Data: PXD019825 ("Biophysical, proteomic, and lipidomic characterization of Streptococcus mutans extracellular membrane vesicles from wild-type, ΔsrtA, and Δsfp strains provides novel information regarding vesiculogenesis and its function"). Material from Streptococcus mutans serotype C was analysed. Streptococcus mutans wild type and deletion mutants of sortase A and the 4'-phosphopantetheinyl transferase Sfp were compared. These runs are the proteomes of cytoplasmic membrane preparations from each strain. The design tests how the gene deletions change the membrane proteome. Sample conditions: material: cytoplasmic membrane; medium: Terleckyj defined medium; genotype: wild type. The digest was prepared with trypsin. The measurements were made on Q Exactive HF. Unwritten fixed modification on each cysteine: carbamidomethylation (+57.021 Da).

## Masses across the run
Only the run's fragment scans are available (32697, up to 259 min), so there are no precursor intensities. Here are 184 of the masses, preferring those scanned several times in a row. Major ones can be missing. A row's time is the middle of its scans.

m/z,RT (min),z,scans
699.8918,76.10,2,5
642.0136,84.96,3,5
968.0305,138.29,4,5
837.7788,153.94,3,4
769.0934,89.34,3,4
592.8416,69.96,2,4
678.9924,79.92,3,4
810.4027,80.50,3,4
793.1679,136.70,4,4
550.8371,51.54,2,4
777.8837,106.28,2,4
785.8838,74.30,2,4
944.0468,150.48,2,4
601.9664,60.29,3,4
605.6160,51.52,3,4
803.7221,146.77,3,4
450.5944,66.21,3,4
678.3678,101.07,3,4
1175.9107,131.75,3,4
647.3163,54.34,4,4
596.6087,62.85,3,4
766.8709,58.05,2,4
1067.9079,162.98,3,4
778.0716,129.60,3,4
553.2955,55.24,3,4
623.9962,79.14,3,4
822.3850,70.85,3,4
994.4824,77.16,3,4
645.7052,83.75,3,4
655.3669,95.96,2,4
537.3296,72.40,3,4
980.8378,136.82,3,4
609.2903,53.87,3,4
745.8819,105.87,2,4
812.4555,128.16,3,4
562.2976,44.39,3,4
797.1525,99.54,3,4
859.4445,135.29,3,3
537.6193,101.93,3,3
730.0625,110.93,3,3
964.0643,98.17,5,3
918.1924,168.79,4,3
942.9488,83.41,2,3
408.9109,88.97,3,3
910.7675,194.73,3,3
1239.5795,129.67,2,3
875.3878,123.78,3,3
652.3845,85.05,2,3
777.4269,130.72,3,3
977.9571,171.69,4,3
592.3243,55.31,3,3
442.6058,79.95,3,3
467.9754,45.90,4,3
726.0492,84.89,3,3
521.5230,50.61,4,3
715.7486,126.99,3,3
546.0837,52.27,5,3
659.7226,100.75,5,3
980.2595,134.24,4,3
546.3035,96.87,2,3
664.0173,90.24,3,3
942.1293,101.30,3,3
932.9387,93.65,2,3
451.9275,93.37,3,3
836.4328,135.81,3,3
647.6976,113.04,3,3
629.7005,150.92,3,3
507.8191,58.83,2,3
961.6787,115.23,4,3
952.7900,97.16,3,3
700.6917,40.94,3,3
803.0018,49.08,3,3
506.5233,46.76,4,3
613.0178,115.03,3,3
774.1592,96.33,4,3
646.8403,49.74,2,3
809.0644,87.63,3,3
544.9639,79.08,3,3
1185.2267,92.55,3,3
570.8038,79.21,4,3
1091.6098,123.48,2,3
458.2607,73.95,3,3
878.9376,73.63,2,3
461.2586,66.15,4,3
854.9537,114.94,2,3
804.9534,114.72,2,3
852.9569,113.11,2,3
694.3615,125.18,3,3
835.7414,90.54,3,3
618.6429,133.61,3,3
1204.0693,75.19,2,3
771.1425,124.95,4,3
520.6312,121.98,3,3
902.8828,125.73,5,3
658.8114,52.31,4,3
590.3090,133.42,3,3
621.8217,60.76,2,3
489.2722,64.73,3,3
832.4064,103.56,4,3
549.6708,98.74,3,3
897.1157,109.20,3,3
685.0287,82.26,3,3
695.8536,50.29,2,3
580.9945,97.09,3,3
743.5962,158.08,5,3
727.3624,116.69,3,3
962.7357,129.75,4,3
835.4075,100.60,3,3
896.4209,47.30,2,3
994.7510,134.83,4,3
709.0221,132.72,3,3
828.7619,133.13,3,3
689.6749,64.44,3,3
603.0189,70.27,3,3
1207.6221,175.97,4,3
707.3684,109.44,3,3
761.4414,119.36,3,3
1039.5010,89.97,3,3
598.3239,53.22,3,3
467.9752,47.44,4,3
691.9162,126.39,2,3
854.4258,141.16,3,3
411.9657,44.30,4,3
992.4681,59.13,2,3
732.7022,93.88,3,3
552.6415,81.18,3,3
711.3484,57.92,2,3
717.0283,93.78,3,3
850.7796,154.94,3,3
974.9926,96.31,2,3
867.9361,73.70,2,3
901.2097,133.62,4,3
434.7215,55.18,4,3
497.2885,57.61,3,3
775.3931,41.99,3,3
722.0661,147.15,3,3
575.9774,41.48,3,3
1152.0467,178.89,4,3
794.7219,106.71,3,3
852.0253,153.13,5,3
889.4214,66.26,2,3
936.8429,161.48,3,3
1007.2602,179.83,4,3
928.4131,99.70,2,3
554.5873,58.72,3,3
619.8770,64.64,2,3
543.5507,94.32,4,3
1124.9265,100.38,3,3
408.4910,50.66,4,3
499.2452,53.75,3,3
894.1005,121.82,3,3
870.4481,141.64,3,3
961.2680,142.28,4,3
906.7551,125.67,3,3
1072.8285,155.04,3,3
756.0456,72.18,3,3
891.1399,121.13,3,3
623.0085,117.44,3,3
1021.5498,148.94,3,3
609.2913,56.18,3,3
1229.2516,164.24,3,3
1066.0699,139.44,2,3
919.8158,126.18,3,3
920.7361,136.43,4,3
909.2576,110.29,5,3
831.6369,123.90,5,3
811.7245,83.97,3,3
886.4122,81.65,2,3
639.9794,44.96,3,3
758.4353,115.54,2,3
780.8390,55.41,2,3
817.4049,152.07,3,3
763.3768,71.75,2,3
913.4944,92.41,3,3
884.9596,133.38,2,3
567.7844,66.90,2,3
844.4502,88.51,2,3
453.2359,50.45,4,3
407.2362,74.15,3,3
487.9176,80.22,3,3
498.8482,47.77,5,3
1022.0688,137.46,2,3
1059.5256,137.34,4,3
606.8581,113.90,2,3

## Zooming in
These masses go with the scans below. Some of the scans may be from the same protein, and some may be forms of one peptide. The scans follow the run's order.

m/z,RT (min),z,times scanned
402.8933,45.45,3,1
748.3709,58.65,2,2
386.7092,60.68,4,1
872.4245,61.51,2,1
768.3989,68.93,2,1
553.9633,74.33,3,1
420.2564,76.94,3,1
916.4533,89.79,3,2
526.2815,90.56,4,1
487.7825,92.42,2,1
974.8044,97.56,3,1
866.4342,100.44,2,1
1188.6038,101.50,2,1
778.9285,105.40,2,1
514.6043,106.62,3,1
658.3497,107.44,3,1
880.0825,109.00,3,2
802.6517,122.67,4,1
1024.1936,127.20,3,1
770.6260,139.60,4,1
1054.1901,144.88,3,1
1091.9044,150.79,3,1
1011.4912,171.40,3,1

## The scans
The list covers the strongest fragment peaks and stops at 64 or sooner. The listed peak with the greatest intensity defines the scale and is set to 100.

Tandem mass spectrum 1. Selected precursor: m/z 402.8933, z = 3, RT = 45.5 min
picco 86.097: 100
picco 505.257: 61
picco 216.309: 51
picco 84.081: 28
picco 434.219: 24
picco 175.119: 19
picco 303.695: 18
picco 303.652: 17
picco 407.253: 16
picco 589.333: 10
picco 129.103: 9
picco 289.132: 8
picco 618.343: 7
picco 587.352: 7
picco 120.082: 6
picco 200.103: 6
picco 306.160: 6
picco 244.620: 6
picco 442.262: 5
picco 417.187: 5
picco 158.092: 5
Candidate sequences: {"FKELAIAQMR": 0.99}
Annotation:
84.081  Imm-K-17
86.097  Imm-L/I
120.082  Imm-F
158.092  y1-17
175.119  y1
200.103  int. AQ
244.620  y4-17^2
289.132  y2-17
306.160  y2
417.187  y3-17
434.219  y3
442.262  b8-18^2
505.257  y4
589.333  b5
618.343  y5

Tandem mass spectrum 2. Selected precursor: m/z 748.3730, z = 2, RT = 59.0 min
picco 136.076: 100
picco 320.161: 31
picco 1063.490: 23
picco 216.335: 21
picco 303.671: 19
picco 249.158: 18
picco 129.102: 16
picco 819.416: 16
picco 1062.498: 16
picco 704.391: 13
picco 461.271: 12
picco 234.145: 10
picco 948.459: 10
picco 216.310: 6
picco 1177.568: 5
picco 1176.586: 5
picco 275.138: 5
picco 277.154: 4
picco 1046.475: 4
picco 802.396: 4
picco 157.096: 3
Candidate sequences: {"GVYLNEDGSVNLSK selected as M+1": 0.90}
Annotation:
129.102  a2
136.076  Imm-Y
157.096  b2
234.145  y2
249.158  int. YL-28
277.154  int. YL
320.161  b3
461.271  y4
704.391  y7
802.396  y8-17
819.416  y8
948.459  y9
1062.498  y10

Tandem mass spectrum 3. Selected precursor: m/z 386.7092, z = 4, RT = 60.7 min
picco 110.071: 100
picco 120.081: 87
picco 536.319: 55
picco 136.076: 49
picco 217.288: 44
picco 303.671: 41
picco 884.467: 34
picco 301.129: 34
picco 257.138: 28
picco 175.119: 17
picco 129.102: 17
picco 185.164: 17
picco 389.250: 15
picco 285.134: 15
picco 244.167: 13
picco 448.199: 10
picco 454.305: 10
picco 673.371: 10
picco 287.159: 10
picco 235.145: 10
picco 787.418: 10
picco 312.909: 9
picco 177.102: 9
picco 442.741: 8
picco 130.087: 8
Candidate sequences: {"LVYHFPNHFTLR": 0.99}
Annotation:
110.071  Imm-H
120.081  Imm-F
136.076  Imm-Y
175.119  y1
185.164  a2
257.138  int. HF-28
285.134  int. HF
301.129  int. YH
389.250  y3
442.741  y7^2
448.199  int. YHF
536.319  y4
673.371  y5
787.418  y6
884.467  y7

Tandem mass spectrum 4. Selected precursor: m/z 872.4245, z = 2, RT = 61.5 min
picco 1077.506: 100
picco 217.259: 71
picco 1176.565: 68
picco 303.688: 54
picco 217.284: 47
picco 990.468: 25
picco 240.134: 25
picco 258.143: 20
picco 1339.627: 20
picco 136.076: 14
Candidate sequences: {"GTVFYVSGEESAEQIK": 0.90}
Annotation:
136.076  Imm-Y
240.134  b3-18
258.143  b3
990.468  y9
1077.506  y10
1176.565  y11
1339.627  y12

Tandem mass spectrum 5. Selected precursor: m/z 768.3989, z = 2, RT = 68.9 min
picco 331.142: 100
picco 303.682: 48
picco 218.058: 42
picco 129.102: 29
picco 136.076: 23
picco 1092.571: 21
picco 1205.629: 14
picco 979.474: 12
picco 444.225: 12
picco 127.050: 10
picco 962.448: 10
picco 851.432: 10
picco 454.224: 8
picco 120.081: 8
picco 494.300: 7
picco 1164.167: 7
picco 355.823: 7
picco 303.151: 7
Candidate sequences: {"CGLLLQNQDAYLK": 0.99}
Annotation:
129.102  y1-18
136.076  Imm-Y
218.058  b2
303.151  a3
331.142  b3
444.225  b4
494.300  y4
851.432  y7
962.448  y8-17
979.474  y8
1092.571  y9
1205.629  y10

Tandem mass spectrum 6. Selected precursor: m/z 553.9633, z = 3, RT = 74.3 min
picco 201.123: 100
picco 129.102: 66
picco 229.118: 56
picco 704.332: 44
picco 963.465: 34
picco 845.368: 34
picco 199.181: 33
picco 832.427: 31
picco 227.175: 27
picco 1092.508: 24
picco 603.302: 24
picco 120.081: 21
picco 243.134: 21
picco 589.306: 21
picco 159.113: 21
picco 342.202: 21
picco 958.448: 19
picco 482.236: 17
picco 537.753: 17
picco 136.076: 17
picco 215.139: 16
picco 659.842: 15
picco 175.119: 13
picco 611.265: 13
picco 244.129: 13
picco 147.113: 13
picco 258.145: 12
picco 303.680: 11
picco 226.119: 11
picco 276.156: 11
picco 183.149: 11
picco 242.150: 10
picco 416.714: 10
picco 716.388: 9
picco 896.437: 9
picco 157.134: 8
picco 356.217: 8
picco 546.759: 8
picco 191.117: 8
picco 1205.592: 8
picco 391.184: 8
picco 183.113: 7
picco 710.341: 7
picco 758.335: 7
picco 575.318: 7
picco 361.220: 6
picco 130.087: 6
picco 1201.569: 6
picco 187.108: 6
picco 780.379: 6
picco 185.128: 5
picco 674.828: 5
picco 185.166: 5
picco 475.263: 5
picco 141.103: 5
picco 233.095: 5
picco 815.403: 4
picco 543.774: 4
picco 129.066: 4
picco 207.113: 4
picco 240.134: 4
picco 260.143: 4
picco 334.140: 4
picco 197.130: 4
Candidate sequences: {"DLLLLEMKDNNSVR": 0.99}
Annotation:
159.113  int. SV-28
175.119  y1
187.108  int. SV
199.181  int. LL-28
201.123  a2
215.139  int. LE-28
227.175  int. LL
229.118  b2
243.134  int. LE
244.129  int. KD
260.143  int. MK
342.202  b3
356.217  int. LLE
361.220  y3
416.714  y7^2
475.263  y4
482.236  y8^2
537.753  y9-18^2
546.759  y9^2
589.306  y5
603.302  y10^2
659.842  y11^2
704.332  y6
716.388  y12^2
815.403  y7-17
832.427  y7
963.465  y8
1092.508  y9
1205.592  y10
Further peaks fit a co-eluting peptide: GAIAFDKISFGYDEK/3 at m/z 554.28, with b2 129.066, y1 147.113, b3 242.150, y2 276.156, y3 391.184, y5 611.265, y6 758.335, y7 845.368, y8 958.448, y10 1201.569

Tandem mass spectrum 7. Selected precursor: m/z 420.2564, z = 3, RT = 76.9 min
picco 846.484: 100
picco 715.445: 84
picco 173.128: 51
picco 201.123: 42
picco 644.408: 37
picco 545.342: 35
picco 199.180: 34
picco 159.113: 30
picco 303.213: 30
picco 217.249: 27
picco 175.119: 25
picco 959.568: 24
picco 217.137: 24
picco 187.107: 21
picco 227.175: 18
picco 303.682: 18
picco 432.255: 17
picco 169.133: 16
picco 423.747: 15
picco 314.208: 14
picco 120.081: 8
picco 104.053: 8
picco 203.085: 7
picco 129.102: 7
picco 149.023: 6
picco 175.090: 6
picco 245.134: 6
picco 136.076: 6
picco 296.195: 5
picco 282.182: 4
Candidate sequences: {"VSLIMAVLEKR": 0.99}
Annotation:
104.053  Imm-M
159.113  a2
173.128  int. SL-28
175.090  int. MA-28
175.119  y1
187.107  b2
199.180  int. LI-28
201.123  int. SL
203.085  int. MA
217.137  int. IM-28
227.175  int. LI
245.134  int. IM
282.182  b3-18
296.195  int. SLI-18
303.213  y2
314.208  int. SLI
423.747  y7^2
432.255  y3
545.342  y4
644.408  y5
715.445  y6
846.484  y7
959.568  y8

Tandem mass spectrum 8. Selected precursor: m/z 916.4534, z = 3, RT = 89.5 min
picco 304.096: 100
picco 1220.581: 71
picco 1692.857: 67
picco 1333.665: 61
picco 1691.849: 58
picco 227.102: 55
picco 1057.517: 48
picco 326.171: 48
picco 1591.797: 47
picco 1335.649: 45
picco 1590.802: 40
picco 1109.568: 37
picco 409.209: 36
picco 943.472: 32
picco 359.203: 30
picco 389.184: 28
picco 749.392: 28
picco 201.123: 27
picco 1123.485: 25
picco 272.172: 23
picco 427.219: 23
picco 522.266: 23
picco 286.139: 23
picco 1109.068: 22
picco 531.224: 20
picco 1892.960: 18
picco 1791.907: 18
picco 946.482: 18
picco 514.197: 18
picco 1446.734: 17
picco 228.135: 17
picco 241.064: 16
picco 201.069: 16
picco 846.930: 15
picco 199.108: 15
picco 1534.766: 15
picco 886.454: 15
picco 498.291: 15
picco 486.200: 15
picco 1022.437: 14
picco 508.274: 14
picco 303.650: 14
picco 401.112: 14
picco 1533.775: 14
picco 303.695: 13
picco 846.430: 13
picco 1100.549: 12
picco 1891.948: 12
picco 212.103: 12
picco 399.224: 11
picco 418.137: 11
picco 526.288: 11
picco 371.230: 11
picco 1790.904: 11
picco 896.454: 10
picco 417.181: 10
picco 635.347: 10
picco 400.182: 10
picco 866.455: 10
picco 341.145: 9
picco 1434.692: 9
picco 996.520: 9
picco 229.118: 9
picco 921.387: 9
Candidate sequences: {"MGDLNPEVTVTGSIIYNGHNIYSPR": 0.99}
Annotation:
199.108  int. PE-28
201.123  int. VT
212.103  int. NP
227.102  int. PE
228.135  int. LN
229.118  int. DL
272.172  y2
286.139  int. GDL
304.096  b3
326.171  int. PEV
341.145  int. NPE
359.203  y3
371.230  int. GSII
389.184  a4
400.182  int. GDLN
417.181  b4
427.219  int. PEVT
514.197  b5-17
522.266  y4
526.288  int. PEVTV
531.224  b5
635.347  y5
749.392  y6
846.430  y15^2
846.930  y15^2 iso1
886.454  y7
943.472  y8
946.482  y17^2
1057.517  y9
1100.549  y20-17^2
1109.068  y20^2
1109.568  y20^2 iso1
1220.581  y10
1333.665  y11
1446.734  y12
1533.775  y13
1534.766  y13 iso1
1590.802  y14
1591.797  y14 iso1
1691.849  y15
1692.857  y15 iso1
1790.904  y16
1791.907  y16 iso1
1891.948  y17
1892.960  y17 iso1

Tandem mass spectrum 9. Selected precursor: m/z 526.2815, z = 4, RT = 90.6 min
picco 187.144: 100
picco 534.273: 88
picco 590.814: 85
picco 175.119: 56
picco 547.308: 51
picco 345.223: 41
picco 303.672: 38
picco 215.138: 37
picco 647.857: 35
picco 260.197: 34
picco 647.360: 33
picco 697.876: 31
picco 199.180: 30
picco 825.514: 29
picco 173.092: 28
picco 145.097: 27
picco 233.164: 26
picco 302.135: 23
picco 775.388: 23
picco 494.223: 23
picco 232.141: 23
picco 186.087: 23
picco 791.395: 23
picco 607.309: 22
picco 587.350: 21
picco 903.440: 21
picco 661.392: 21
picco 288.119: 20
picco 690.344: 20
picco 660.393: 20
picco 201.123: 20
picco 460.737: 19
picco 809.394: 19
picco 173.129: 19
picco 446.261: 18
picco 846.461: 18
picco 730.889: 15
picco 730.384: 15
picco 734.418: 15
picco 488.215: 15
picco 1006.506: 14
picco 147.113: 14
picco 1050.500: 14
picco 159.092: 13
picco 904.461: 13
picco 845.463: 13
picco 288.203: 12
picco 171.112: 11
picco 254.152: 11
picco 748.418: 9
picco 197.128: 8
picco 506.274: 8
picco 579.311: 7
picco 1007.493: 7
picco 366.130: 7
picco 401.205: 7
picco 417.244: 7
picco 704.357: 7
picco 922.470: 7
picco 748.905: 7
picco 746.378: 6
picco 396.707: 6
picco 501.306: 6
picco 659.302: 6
Candidate sequences: {"KSDYLTTLLFQANRFER": 0.99}
Annotation:
175.119  y1
366.130  int. SDY
396.707  y6^2
460.737  y7^2
494.223  b4
534.273  y8^2
579.311  a5
590.814  y9^2
607.309  b5
647.360  y10^2
647.857  y10^2 iso1
690.344  b6-18
697.876  y11^2
704.357  y5-17
775.388  y6-17
791.395  b7-18
809.394  b7
903.440  y7-17
904.461  b8-18
1050.500  y8-17
Further peaks fit a co-eluting peptide: TAEWIEGQITADLK/3 at m/z 525.61, with y1 147.113, b2 173.092, y2 260.197, b3 302.135, y4 446.261, b4 488.215, y5 547.308, y6 660.393

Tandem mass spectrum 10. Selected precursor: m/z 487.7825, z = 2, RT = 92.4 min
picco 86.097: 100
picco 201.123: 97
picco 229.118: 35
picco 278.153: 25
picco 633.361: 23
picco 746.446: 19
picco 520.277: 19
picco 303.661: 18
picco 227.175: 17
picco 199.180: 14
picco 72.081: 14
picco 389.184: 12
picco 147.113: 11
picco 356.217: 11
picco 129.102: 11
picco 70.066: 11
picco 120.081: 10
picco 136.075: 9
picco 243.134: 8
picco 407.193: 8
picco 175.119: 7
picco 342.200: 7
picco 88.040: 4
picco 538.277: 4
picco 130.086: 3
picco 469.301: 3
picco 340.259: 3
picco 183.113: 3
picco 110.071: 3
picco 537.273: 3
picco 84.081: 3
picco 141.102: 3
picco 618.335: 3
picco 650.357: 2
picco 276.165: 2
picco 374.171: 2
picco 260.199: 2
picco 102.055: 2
Relative to scan 6, this peptide measures about 685.32 Da lighter. Recurring here: scan 6's b2 and b3. Shifted by that mass: scan 6's y7 to 147.113 (y1 here), y8 to 278.153 (y2 here), y9 to 407.193 (y3 here), y10 to 520.277 (y4 here).
Candidate sequences: {"DLLLLEMK": 0.99}
Annotation:
84.081  Imm-K-17
86.097  Imm-L/I
88.040  a1
102.055  Imm-E
129.102  y1-18
130.086  y1-17
147.113  y1
199.180  int. LL-28
201.123  a2
227.175  int. LL
229.118  b2
243.134  int. LE
278.153  y2
340.259  int. LLL
342.200  b3
356.217  int. LLE
374.171  int. LEM
389.184  y3-18
407.193  y3
469.301  int. LLLE
520.277  y4
633.361  y5
746.446  y6

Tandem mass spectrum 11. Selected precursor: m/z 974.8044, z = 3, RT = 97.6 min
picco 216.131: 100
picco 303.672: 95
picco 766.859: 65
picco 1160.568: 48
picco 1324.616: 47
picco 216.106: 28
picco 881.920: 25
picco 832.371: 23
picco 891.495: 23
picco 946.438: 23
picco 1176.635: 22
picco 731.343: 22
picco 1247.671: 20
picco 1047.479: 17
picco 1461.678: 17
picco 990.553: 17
Candidate sequences: {"AGRLDYSESLMTHAMVLTGVDLDENGK": 0.90}
Annotation:
731.343  b13^2
766.859  b14^2
832.371  b15^2
881.920  b16^2
946.438  y9
1047.479  y10
1160.568  y11
1324.616  b12
1461.678  b13

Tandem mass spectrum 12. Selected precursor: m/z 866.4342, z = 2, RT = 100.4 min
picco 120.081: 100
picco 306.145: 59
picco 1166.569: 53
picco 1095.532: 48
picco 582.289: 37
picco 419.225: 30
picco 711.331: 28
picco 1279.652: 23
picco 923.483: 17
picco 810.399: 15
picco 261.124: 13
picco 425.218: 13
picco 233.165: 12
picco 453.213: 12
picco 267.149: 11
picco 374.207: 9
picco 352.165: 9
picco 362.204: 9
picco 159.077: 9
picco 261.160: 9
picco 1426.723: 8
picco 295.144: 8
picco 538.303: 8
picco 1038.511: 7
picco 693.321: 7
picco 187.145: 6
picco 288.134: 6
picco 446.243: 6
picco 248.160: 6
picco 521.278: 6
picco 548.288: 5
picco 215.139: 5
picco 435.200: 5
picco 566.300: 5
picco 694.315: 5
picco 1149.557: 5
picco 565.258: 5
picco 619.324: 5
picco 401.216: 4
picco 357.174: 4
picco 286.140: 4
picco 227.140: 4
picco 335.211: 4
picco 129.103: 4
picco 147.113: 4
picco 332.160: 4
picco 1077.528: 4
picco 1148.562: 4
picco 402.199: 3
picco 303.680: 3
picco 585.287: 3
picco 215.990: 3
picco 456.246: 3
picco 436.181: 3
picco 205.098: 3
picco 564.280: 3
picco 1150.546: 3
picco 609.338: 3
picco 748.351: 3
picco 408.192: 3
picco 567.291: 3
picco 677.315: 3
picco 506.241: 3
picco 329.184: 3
Candidate sequences: {"TGFFLAGDLVEYGNTK": 0.99}
Annotation:
120.081  Imm-F
129.103  y1-18
147.113  y1
159.077  b2
205.098  int. GF
233.165  int. FL-28
248.160  y2
261.160  int. FL
267.149  int. FF-28
286.140  int. GDL
288.134  b3-18
295.144  int. FF
306.145  b3
352.165  int. GFF
357.174  int. LAGD
362.204  y3
401.216  y4-18
402.199  y4-17
419.225  y4
425.218  a4
435.200  b4-18
436.181  int. YGNT
453.213  b4
538.303  a5
548.288  b5-18
564.280  y5-18
565.258  y5-17
566.300  b5
582.289  y5
619.324  b6-18
693.321  y6-18
711.331  y6
810.399  y7
923.483  y8
1038.511  y9
1077.528  y10-18
1095.532  y10
1148.562  y11-18
1149.557  y11-18 iso1
1166.569  y11
1279.652  y12
1426.723  y13

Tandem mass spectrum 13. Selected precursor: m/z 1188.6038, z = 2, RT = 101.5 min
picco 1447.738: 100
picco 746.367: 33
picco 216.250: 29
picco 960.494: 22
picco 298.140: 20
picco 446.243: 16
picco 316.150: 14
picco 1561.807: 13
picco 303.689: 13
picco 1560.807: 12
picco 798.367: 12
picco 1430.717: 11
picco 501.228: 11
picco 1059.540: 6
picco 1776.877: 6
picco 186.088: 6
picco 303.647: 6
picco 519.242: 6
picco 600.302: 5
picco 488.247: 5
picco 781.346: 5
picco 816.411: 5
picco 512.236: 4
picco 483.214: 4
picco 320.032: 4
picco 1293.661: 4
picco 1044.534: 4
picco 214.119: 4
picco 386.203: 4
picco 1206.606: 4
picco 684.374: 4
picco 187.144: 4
Candidate sequences: {"VDTVNASELPGSFVTINLDQEK": 0.90}
Annotation:
186.088  int. NA
214.119  int. VN
298.140  b3-18
316.150  b3
386.203  y3-18
488.247  int. PGSFV
501.228  y4-18
512.236  b5-17
519.242  y4
600.302  b6
746.367  y6
798.367  b8-18
960.494  y8
1293.661  y11
1430.717  y13-17
1447.738  y13
1560.807  y14
1561.807  y14 iso1
1776.877  y16

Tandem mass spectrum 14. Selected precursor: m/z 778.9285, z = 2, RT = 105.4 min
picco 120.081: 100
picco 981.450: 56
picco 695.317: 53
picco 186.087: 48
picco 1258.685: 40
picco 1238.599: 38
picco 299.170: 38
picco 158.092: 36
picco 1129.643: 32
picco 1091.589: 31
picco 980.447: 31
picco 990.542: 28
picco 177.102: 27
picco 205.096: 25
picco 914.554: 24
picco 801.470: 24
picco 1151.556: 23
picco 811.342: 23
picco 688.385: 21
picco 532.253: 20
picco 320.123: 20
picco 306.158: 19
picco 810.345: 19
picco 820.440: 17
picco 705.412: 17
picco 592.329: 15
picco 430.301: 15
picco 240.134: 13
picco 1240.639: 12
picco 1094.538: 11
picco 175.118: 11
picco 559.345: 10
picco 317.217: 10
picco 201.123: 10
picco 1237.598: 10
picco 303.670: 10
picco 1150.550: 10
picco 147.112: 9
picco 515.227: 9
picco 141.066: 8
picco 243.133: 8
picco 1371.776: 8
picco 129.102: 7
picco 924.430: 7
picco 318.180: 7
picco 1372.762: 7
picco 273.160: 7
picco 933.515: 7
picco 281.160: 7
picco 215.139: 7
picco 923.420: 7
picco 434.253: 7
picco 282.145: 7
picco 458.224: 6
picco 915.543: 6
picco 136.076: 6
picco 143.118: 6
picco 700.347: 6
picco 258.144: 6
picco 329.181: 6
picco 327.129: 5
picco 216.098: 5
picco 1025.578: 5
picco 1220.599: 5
Candidate sequences: {"NAIESQLIEELGIK": 0.99}
Annotation:
129.102  y1-18
147.112  y1
158.092  a2
186.087  b2
281.160  b3-18
282.145  b3-17
299.170  b3
317.217  y3
329.181  int. SQL
430.301  y4
458.224  int. IESQ
559.345  y5
688.385  y6
801.470  y7
914.554  y8
1025.578  y9-17
1129.643  y10
1240.639  b11
1258.685  y11
1371.776  y12
Further peaks fit a co-eluting peptide: GFLSGLGIDYPEMR/2 at m/z 777.88, with y1 175.118, b2 205.096, y2 306.158, b3 318.180, y4 532.253, y5 695.317, y6 810.345, y7 923.420, y8 980.447, y10 1150.550

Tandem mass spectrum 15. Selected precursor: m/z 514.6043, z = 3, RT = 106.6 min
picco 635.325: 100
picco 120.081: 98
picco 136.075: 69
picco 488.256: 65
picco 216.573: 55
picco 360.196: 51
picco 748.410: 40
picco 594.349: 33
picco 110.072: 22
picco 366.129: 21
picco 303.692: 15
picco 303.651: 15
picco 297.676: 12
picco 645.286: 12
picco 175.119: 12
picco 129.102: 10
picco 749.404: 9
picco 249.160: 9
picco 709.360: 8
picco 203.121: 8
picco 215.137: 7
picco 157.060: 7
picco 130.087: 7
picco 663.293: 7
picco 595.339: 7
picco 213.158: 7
Candidate sequences: {"SDYLTTLLFQANR": 0.99}
Annotation:
120.081  Imm-F
136.075  Imm-Y
175.119  y1
215.137  int. LT
360.196  y3
366.129  b3
488.256  y4
635.325  y5
663.293  b6-18
748.410  y6

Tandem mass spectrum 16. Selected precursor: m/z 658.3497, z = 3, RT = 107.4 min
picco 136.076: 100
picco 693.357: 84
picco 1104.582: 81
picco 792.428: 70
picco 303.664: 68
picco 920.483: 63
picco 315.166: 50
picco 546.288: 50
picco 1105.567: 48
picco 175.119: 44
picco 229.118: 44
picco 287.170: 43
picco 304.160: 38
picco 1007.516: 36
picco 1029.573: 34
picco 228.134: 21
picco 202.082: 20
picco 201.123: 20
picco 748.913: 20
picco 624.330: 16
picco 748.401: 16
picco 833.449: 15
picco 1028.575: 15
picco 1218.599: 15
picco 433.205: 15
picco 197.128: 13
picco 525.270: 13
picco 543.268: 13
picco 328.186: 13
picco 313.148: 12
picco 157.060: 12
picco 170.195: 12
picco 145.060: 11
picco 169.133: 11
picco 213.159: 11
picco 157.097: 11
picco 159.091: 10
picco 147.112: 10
Candidate sequences: {"SGGLVEVLNPSQVFLEER": 0.99}
Annotation:
145.060  b2
175.119  y1
201.123  int. VE-28
202.082  b3
213.159  int. LV
228.134  int. LN
229.118  int. VE
287.170  a4
304.160  y2
313.148  int. PSQ
315.166  b4
328.186  int. VEV
433.205  y3
525.270  b6-18
546.288  y4
624.330  b7-18
693.357  y5
792.428  y6
920.483  y7
1007.516  y8
1104.582  y9
1218.599  y10

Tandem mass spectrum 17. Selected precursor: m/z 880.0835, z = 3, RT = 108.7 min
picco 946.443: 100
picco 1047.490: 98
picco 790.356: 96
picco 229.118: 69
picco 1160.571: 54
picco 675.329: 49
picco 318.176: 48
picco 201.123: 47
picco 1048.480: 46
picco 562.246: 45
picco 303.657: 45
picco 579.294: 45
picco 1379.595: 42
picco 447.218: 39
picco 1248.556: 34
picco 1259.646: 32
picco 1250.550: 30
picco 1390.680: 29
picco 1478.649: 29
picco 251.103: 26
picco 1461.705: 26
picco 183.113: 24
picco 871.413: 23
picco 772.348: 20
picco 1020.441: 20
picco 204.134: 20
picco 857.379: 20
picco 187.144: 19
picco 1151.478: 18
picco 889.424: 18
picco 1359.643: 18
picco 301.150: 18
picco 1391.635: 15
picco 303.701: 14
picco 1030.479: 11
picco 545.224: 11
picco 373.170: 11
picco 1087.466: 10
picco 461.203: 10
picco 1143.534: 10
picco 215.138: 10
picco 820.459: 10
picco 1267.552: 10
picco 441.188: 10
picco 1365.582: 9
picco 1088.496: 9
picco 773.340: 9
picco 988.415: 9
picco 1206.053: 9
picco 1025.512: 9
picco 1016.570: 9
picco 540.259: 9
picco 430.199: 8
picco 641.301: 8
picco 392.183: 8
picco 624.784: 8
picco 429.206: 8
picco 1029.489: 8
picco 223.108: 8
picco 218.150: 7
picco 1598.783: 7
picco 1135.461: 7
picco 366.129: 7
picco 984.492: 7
Against scan 11, this peptide measures about 284.16 Da lighter. Shared peaks include that scan's y9, y10 and y11. Moved by the same mass, divided by the ion's charge: scan 11's b14^2 to 624.784 (b11^2 here).
Candidate sequences: {"LDYSESLMTHAMVLTGVDLDENGK": 0.99}
Annotation:
187.144  int. LT-28
201.123  a2
204.134  y2
215.138  int. LT
223.108  int. YS-28
229.118  b2
251.103  int. YS
301.150  y3-17
318.176  y3
366.129  int. DYS
373.170  int. TGVD
392.183  b3
429.206  y4-18
430.199  y4-17
441.188  int. MTHA
447.218  y4
461.203  b4-18
545.224  y5-17
562.246  y5
624.784  b11^2
675.329  y6
772.348  y7-18
773.340  y7-17
790.356  y7
871.413  y8-18
889.424  y8
946.443  y9
1029.489  y10-18
1030.479  y10-17
1047.490  y10
1160.571  y11
1248.556  b11
1259.646  y12
1379.595  b12
1390.680  y13
1461.705  y14
1478.649  b13
1598.783  y15

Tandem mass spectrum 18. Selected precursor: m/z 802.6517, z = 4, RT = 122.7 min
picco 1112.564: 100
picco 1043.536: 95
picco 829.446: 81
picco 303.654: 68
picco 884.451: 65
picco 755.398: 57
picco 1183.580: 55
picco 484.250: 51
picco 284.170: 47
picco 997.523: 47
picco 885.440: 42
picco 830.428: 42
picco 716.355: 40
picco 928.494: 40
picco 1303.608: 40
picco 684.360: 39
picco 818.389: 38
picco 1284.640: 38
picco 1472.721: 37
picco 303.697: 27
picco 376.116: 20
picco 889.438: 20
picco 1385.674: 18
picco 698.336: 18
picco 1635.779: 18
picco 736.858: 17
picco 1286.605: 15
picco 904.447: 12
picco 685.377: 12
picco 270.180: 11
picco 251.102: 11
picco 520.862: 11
Candidate sequences: {"KNLTDGSIVDMEVGIYSTTADIEASIAEHK": 0.99}
Annotation:
251.102  int. YS
270.180  int. VGI
284.170  y2
376.116  int. DME
484.250  y4
684.360  y6
698.336  b7-18
716.355  b7
736.858  y14^2
755.398  y7
818.389  y15^2
829.446  b8
884.451  y8
928.494  b9
997.523  y9
1043.536  b10
1112.564  y10
1183.580  y11
1284.640  y12
1286.605  b12-17
1303.608  b12
1385.674  y13
1472.721  y14
1635.779  y15

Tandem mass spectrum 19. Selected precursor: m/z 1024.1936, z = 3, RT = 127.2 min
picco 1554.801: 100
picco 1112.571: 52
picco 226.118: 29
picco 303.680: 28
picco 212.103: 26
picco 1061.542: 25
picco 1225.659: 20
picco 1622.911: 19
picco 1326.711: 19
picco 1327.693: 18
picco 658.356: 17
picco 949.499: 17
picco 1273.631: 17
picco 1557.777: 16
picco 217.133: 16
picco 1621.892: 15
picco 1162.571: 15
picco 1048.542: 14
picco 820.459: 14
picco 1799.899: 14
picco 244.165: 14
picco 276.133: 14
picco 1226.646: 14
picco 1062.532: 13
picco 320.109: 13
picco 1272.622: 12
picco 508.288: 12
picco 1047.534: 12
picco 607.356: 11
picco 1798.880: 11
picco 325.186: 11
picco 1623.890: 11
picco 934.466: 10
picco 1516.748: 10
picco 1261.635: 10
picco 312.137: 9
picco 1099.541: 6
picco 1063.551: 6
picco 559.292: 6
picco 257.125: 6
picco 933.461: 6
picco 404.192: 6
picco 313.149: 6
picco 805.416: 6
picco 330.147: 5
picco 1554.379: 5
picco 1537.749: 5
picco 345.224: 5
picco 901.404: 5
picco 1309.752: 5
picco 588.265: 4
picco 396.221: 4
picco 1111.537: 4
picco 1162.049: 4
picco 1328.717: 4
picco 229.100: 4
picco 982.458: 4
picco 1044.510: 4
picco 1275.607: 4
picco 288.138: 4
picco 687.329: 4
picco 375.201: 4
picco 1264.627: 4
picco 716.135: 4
Candidate sequences: {"KEIGMVFQQPNPFPMTIYENVVYGLR": 0.99}
Annotation:
212.103  int. PN
226.118  int. QP
229.100  int. PM
257.125  int. QQ
276.133  int. FQ
288.138  int. GMV
312.137  int. PMT-18
330.147  int. PMT
345.224  y3
375.201  int. VFQ
404.192  int. FQQ
508.288  y4
559.292  b5
607.356  y5
658.356  b6
805.416  b7
820.459  y7
949.499  y8
1044.510  b9-17
1061.542  b9
1112.571  y9
1225.659  y10
1272.622  b11
1273.631  b22-17^2
1326.711  y11
1516.748  b13
1537.749  y13-17
1554.801  y13

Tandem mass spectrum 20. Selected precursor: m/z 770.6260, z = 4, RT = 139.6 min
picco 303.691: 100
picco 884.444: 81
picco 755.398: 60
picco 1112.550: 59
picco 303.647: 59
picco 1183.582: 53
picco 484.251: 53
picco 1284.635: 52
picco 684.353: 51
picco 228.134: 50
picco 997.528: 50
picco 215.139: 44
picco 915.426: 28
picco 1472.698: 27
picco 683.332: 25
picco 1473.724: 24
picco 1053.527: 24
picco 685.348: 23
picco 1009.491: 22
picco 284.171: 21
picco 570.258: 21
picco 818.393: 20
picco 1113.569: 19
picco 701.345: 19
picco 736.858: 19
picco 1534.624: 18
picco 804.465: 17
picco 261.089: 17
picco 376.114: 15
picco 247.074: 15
Relative to scan 18, this peptide measures about 128.10 Da lighter. The peaks in common include scan 18's y8, y9, y10, y11, y12, y14, y14^2 and y15^2. Shifted by that mass: that scan's b8 to 701.345 (b7 here), b10 to 915.426 (b9 here).
Candidate sequences: {"NLTDGSIVDMEVGIYSTTADIEASIAEHK": 0.90}
Annotation:
215.139  int. LT
228.134  b2
247.074  int. DM
261.089  int. ME
284.171  y2
376.114  int. DME
484.251  y4
570.258  b6-18
683.332  b7-18
684.353  y13-18^2
701.345  b7
736.858  y14^2
755.398  y7
818.393  y15^2
884.444  y8
915.426  b9
997.528  y9
1112.550  y10
1183.582  y11
1284.635  y12
1472.698  y14

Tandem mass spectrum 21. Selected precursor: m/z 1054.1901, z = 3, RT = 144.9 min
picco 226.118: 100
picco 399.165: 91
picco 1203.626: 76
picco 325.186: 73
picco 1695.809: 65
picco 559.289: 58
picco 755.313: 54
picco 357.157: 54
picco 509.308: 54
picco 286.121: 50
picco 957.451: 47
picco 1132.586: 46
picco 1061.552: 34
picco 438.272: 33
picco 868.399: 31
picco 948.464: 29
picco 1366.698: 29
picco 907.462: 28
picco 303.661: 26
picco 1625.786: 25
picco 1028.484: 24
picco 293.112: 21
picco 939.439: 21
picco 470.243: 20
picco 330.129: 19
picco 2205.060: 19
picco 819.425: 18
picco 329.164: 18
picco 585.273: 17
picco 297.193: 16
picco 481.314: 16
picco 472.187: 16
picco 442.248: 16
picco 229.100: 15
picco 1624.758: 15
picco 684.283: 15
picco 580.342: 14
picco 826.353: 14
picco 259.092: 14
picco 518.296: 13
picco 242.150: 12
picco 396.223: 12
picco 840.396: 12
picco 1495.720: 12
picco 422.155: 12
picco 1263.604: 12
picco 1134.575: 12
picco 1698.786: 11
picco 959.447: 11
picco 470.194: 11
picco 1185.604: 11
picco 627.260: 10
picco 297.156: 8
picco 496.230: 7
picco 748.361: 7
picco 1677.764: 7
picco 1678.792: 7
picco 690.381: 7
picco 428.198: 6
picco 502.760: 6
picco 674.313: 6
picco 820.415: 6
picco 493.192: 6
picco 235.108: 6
Candidate sequences: {"KEFLTAEELAAYEEAPQVLAPWDPMGALA": 0.99}
Annotation:
242.150  int. GAL
286.121  int. PMG
297.156  int. APQ
325.186  int. PQV
330.129  int. AEE
357.157  int. PMGA
396.223  int. APQV
399.165  int. PWD
422.155  int. YEE
438.272  int. PQVL
470.243  int. PMGAL
493.192  int. AYEE
509.308  int. PQVLA
518.296  b4
559.289  y6
627.260  int. PWDPM
674.313  y7
684.283  int. PWDPMG
690.381  b6
748.361  b13^2
819.425  b7
939.439  y9-18
948.464  b8
957.451  y9
1028.484  y10
1061.552  b9
1132.586  b10
1185.604  b11-18
1203.626  b11
1366.698  b12
1495.720  b13
1624.758  b14
1678.792  b15-17
1695.809  b15

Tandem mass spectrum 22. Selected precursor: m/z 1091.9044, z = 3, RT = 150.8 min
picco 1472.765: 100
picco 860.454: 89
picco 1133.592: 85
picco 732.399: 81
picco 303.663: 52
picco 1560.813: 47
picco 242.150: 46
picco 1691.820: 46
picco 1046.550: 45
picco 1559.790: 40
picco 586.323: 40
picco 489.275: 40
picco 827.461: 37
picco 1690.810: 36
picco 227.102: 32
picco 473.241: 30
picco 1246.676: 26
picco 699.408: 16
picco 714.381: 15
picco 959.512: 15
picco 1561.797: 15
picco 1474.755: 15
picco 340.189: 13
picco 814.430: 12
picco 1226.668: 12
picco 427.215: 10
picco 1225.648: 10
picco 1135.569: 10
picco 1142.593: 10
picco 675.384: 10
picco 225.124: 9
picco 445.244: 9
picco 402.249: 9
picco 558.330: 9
Candidate sequences: {"IQPDFLIIDSIQTVMSPEISSVQGSVSQVR": 0.99}
Annotation:
225.124  b2-17
227.102  int. PE
242.150  b2
402.249  y3
427.215  int. SPEI
473.241  int. PDFL
489.275  y4
586.323  int. PDFLI
675.384  y6
699.408  int. PDFLII
714.381  b6
732.399  y7
827.461  b7
860.454  y8
959.512  y9
1046.550  y10
1133.592  y11
1142.593  b10
1246.676  y12
1472.765  y14
1559.790  y15
1690.810  y16
1691.820  y16 iso1

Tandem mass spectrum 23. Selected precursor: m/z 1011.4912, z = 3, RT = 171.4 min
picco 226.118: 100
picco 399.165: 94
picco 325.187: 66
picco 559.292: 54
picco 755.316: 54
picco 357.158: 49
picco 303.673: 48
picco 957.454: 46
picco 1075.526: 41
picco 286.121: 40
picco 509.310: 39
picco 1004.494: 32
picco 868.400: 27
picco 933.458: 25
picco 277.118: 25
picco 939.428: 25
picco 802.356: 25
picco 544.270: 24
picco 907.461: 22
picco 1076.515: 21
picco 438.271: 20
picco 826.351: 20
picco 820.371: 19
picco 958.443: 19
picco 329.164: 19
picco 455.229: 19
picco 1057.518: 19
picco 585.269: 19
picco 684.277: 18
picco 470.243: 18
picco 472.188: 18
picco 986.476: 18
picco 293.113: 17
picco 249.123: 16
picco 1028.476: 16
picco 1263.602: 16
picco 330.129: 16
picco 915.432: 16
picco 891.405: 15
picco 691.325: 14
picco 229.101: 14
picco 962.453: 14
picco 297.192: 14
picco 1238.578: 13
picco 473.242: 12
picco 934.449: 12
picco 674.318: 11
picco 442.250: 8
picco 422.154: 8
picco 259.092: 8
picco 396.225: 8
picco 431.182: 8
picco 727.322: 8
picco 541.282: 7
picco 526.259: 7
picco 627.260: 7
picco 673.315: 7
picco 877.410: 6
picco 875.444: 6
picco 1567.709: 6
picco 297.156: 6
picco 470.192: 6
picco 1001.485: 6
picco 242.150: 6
Against scan 21, this peptide measures about 128.10 Da lighter. Recurring here: that scan's y6, y7, y9 and y10. Moved by the same mass: scan 21's b7 to 691.325 (b6 here), b8 to 820.371 (b7 here), b9 to 933.458 (b8 here), b10 to 1004.494 (b9 here), b11 to 1075.526 (b10 here).
Candidate sequences: {"EFLTAEELAAYEEAPQVLAPWDPMGALA": 0.90}
Annotation:
242.150  int. GAL
249.123  a2
277.118  b2
286.121  int. PMG
297.156  int. APQ
325.187  int. PQV
330.129  int. AEE
357.158  int. PMGA
396.225  int. APQV
399.165  int. PWD
422.154  int. YEE
438.271  int. PQVL
470.243  int. PMGAL
473.242  b4-18
509.310  int. PQVLA
544.270  b5-18
559.292  y6
627.260  int. PWDPM
673.315  b6-18
674.318  y7
684.277  int. PWDPMG
691.325  b6
802.356  b7-18
820.371  b7
915.432  b8-18
933.458  b8
939.428  y9-18
957.454  y9
986.476  b9-18
1004.494  b9
1028.476  y10
1057.518  b10-18
1075.526  b10
1238.578  b11
1567.709  b14

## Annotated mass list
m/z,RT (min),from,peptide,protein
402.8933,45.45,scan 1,FKELAIAQMR,pepC
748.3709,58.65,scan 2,GVYLNEDGSVNLSK selected as M+1,pfl
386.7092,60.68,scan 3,LVYHFPNHFTLR,ftsQ
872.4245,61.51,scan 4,GTVFYVSGEESAEQIK,radA
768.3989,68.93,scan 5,CGLLLQNQDAYLK,radA
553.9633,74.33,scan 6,DLLLLEMKDNNSVR,ftsQ
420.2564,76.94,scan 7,VSLIMAVLEKR,radA
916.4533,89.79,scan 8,MGDLNPEVTVTGSIIYNGHNIYSPR,a variant or close relative of pstB1
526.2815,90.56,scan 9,KSDYLTTLLFQANRFER,ftsQ
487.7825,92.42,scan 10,DLLLLEMK,ftsQ
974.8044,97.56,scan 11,AGRLDYSESLMTHAMVLTGVDLDENGK,pepC
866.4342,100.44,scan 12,TGFFLAGDLVEYGNTK,pstB1
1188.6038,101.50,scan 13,VDTVNASELPGSFVTINLDQEK,ftsQ
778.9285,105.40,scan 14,NAIESQLIEELGIK,ftsQ
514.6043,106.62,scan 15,SDYLTTLLFQANR,ftsQ
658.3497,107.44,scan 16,SGGLVEVLNPSQVFLEER,radA
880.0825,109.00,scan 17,LDYSESLMTHAMVLTGVDLDENGK,pepC
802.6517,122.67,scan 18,KNLTDGSIVDMEVGIYSTTADIEASIAEHK,ftsQ
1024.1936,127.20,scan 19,KEIGMVFQQPNPFPMTIYENVVYGLR,pstB1
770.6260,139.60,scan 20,NLTDGSIVDMEVGIYSTTADIEASIAEHK,ftsQ
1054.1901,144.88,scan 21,KEFLTAEELAAYEEAPQVLAPWDPMGALA,pepC
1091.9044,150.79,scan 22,IQPDFLIIDSIQTVMSPEISSVQGSVSQVR,radA
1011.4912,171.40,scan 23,EFLTAEELAAYEEAPQVLAPWDPMGALA,pepC

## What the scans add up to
- Scans 1, 11, 17, 21 and 23: 5 peptides of Aminopeptidase (pepC, Q8DVL5). These scans cover residues 300-309, 351-377 and 415-443 of its 444 residues.
- Scans 3, 6, 9, 10, 13, 14, 15, 18 and 20: 9 peptides of Cell division protein DivIB (ftsQ, Q8DVE1). These scans cover residues 138-168, 182-193, 219-240, 273-286 and 304-333 of its 374 residues.
- Scans 4, 5, 7, 16 and 22: 5 peptides of DNA repair protein RadA (radA, A0AAX1K1T7). These scans cover residues 129-144, 175-204, 280-297 and 344-367 of its 466 residues.
- Scans 8, 12 and 19: 3 peptides of Phosphate import ATP-binding protein PstB 1 (pstB1, Q8DU24) or of its close relatives.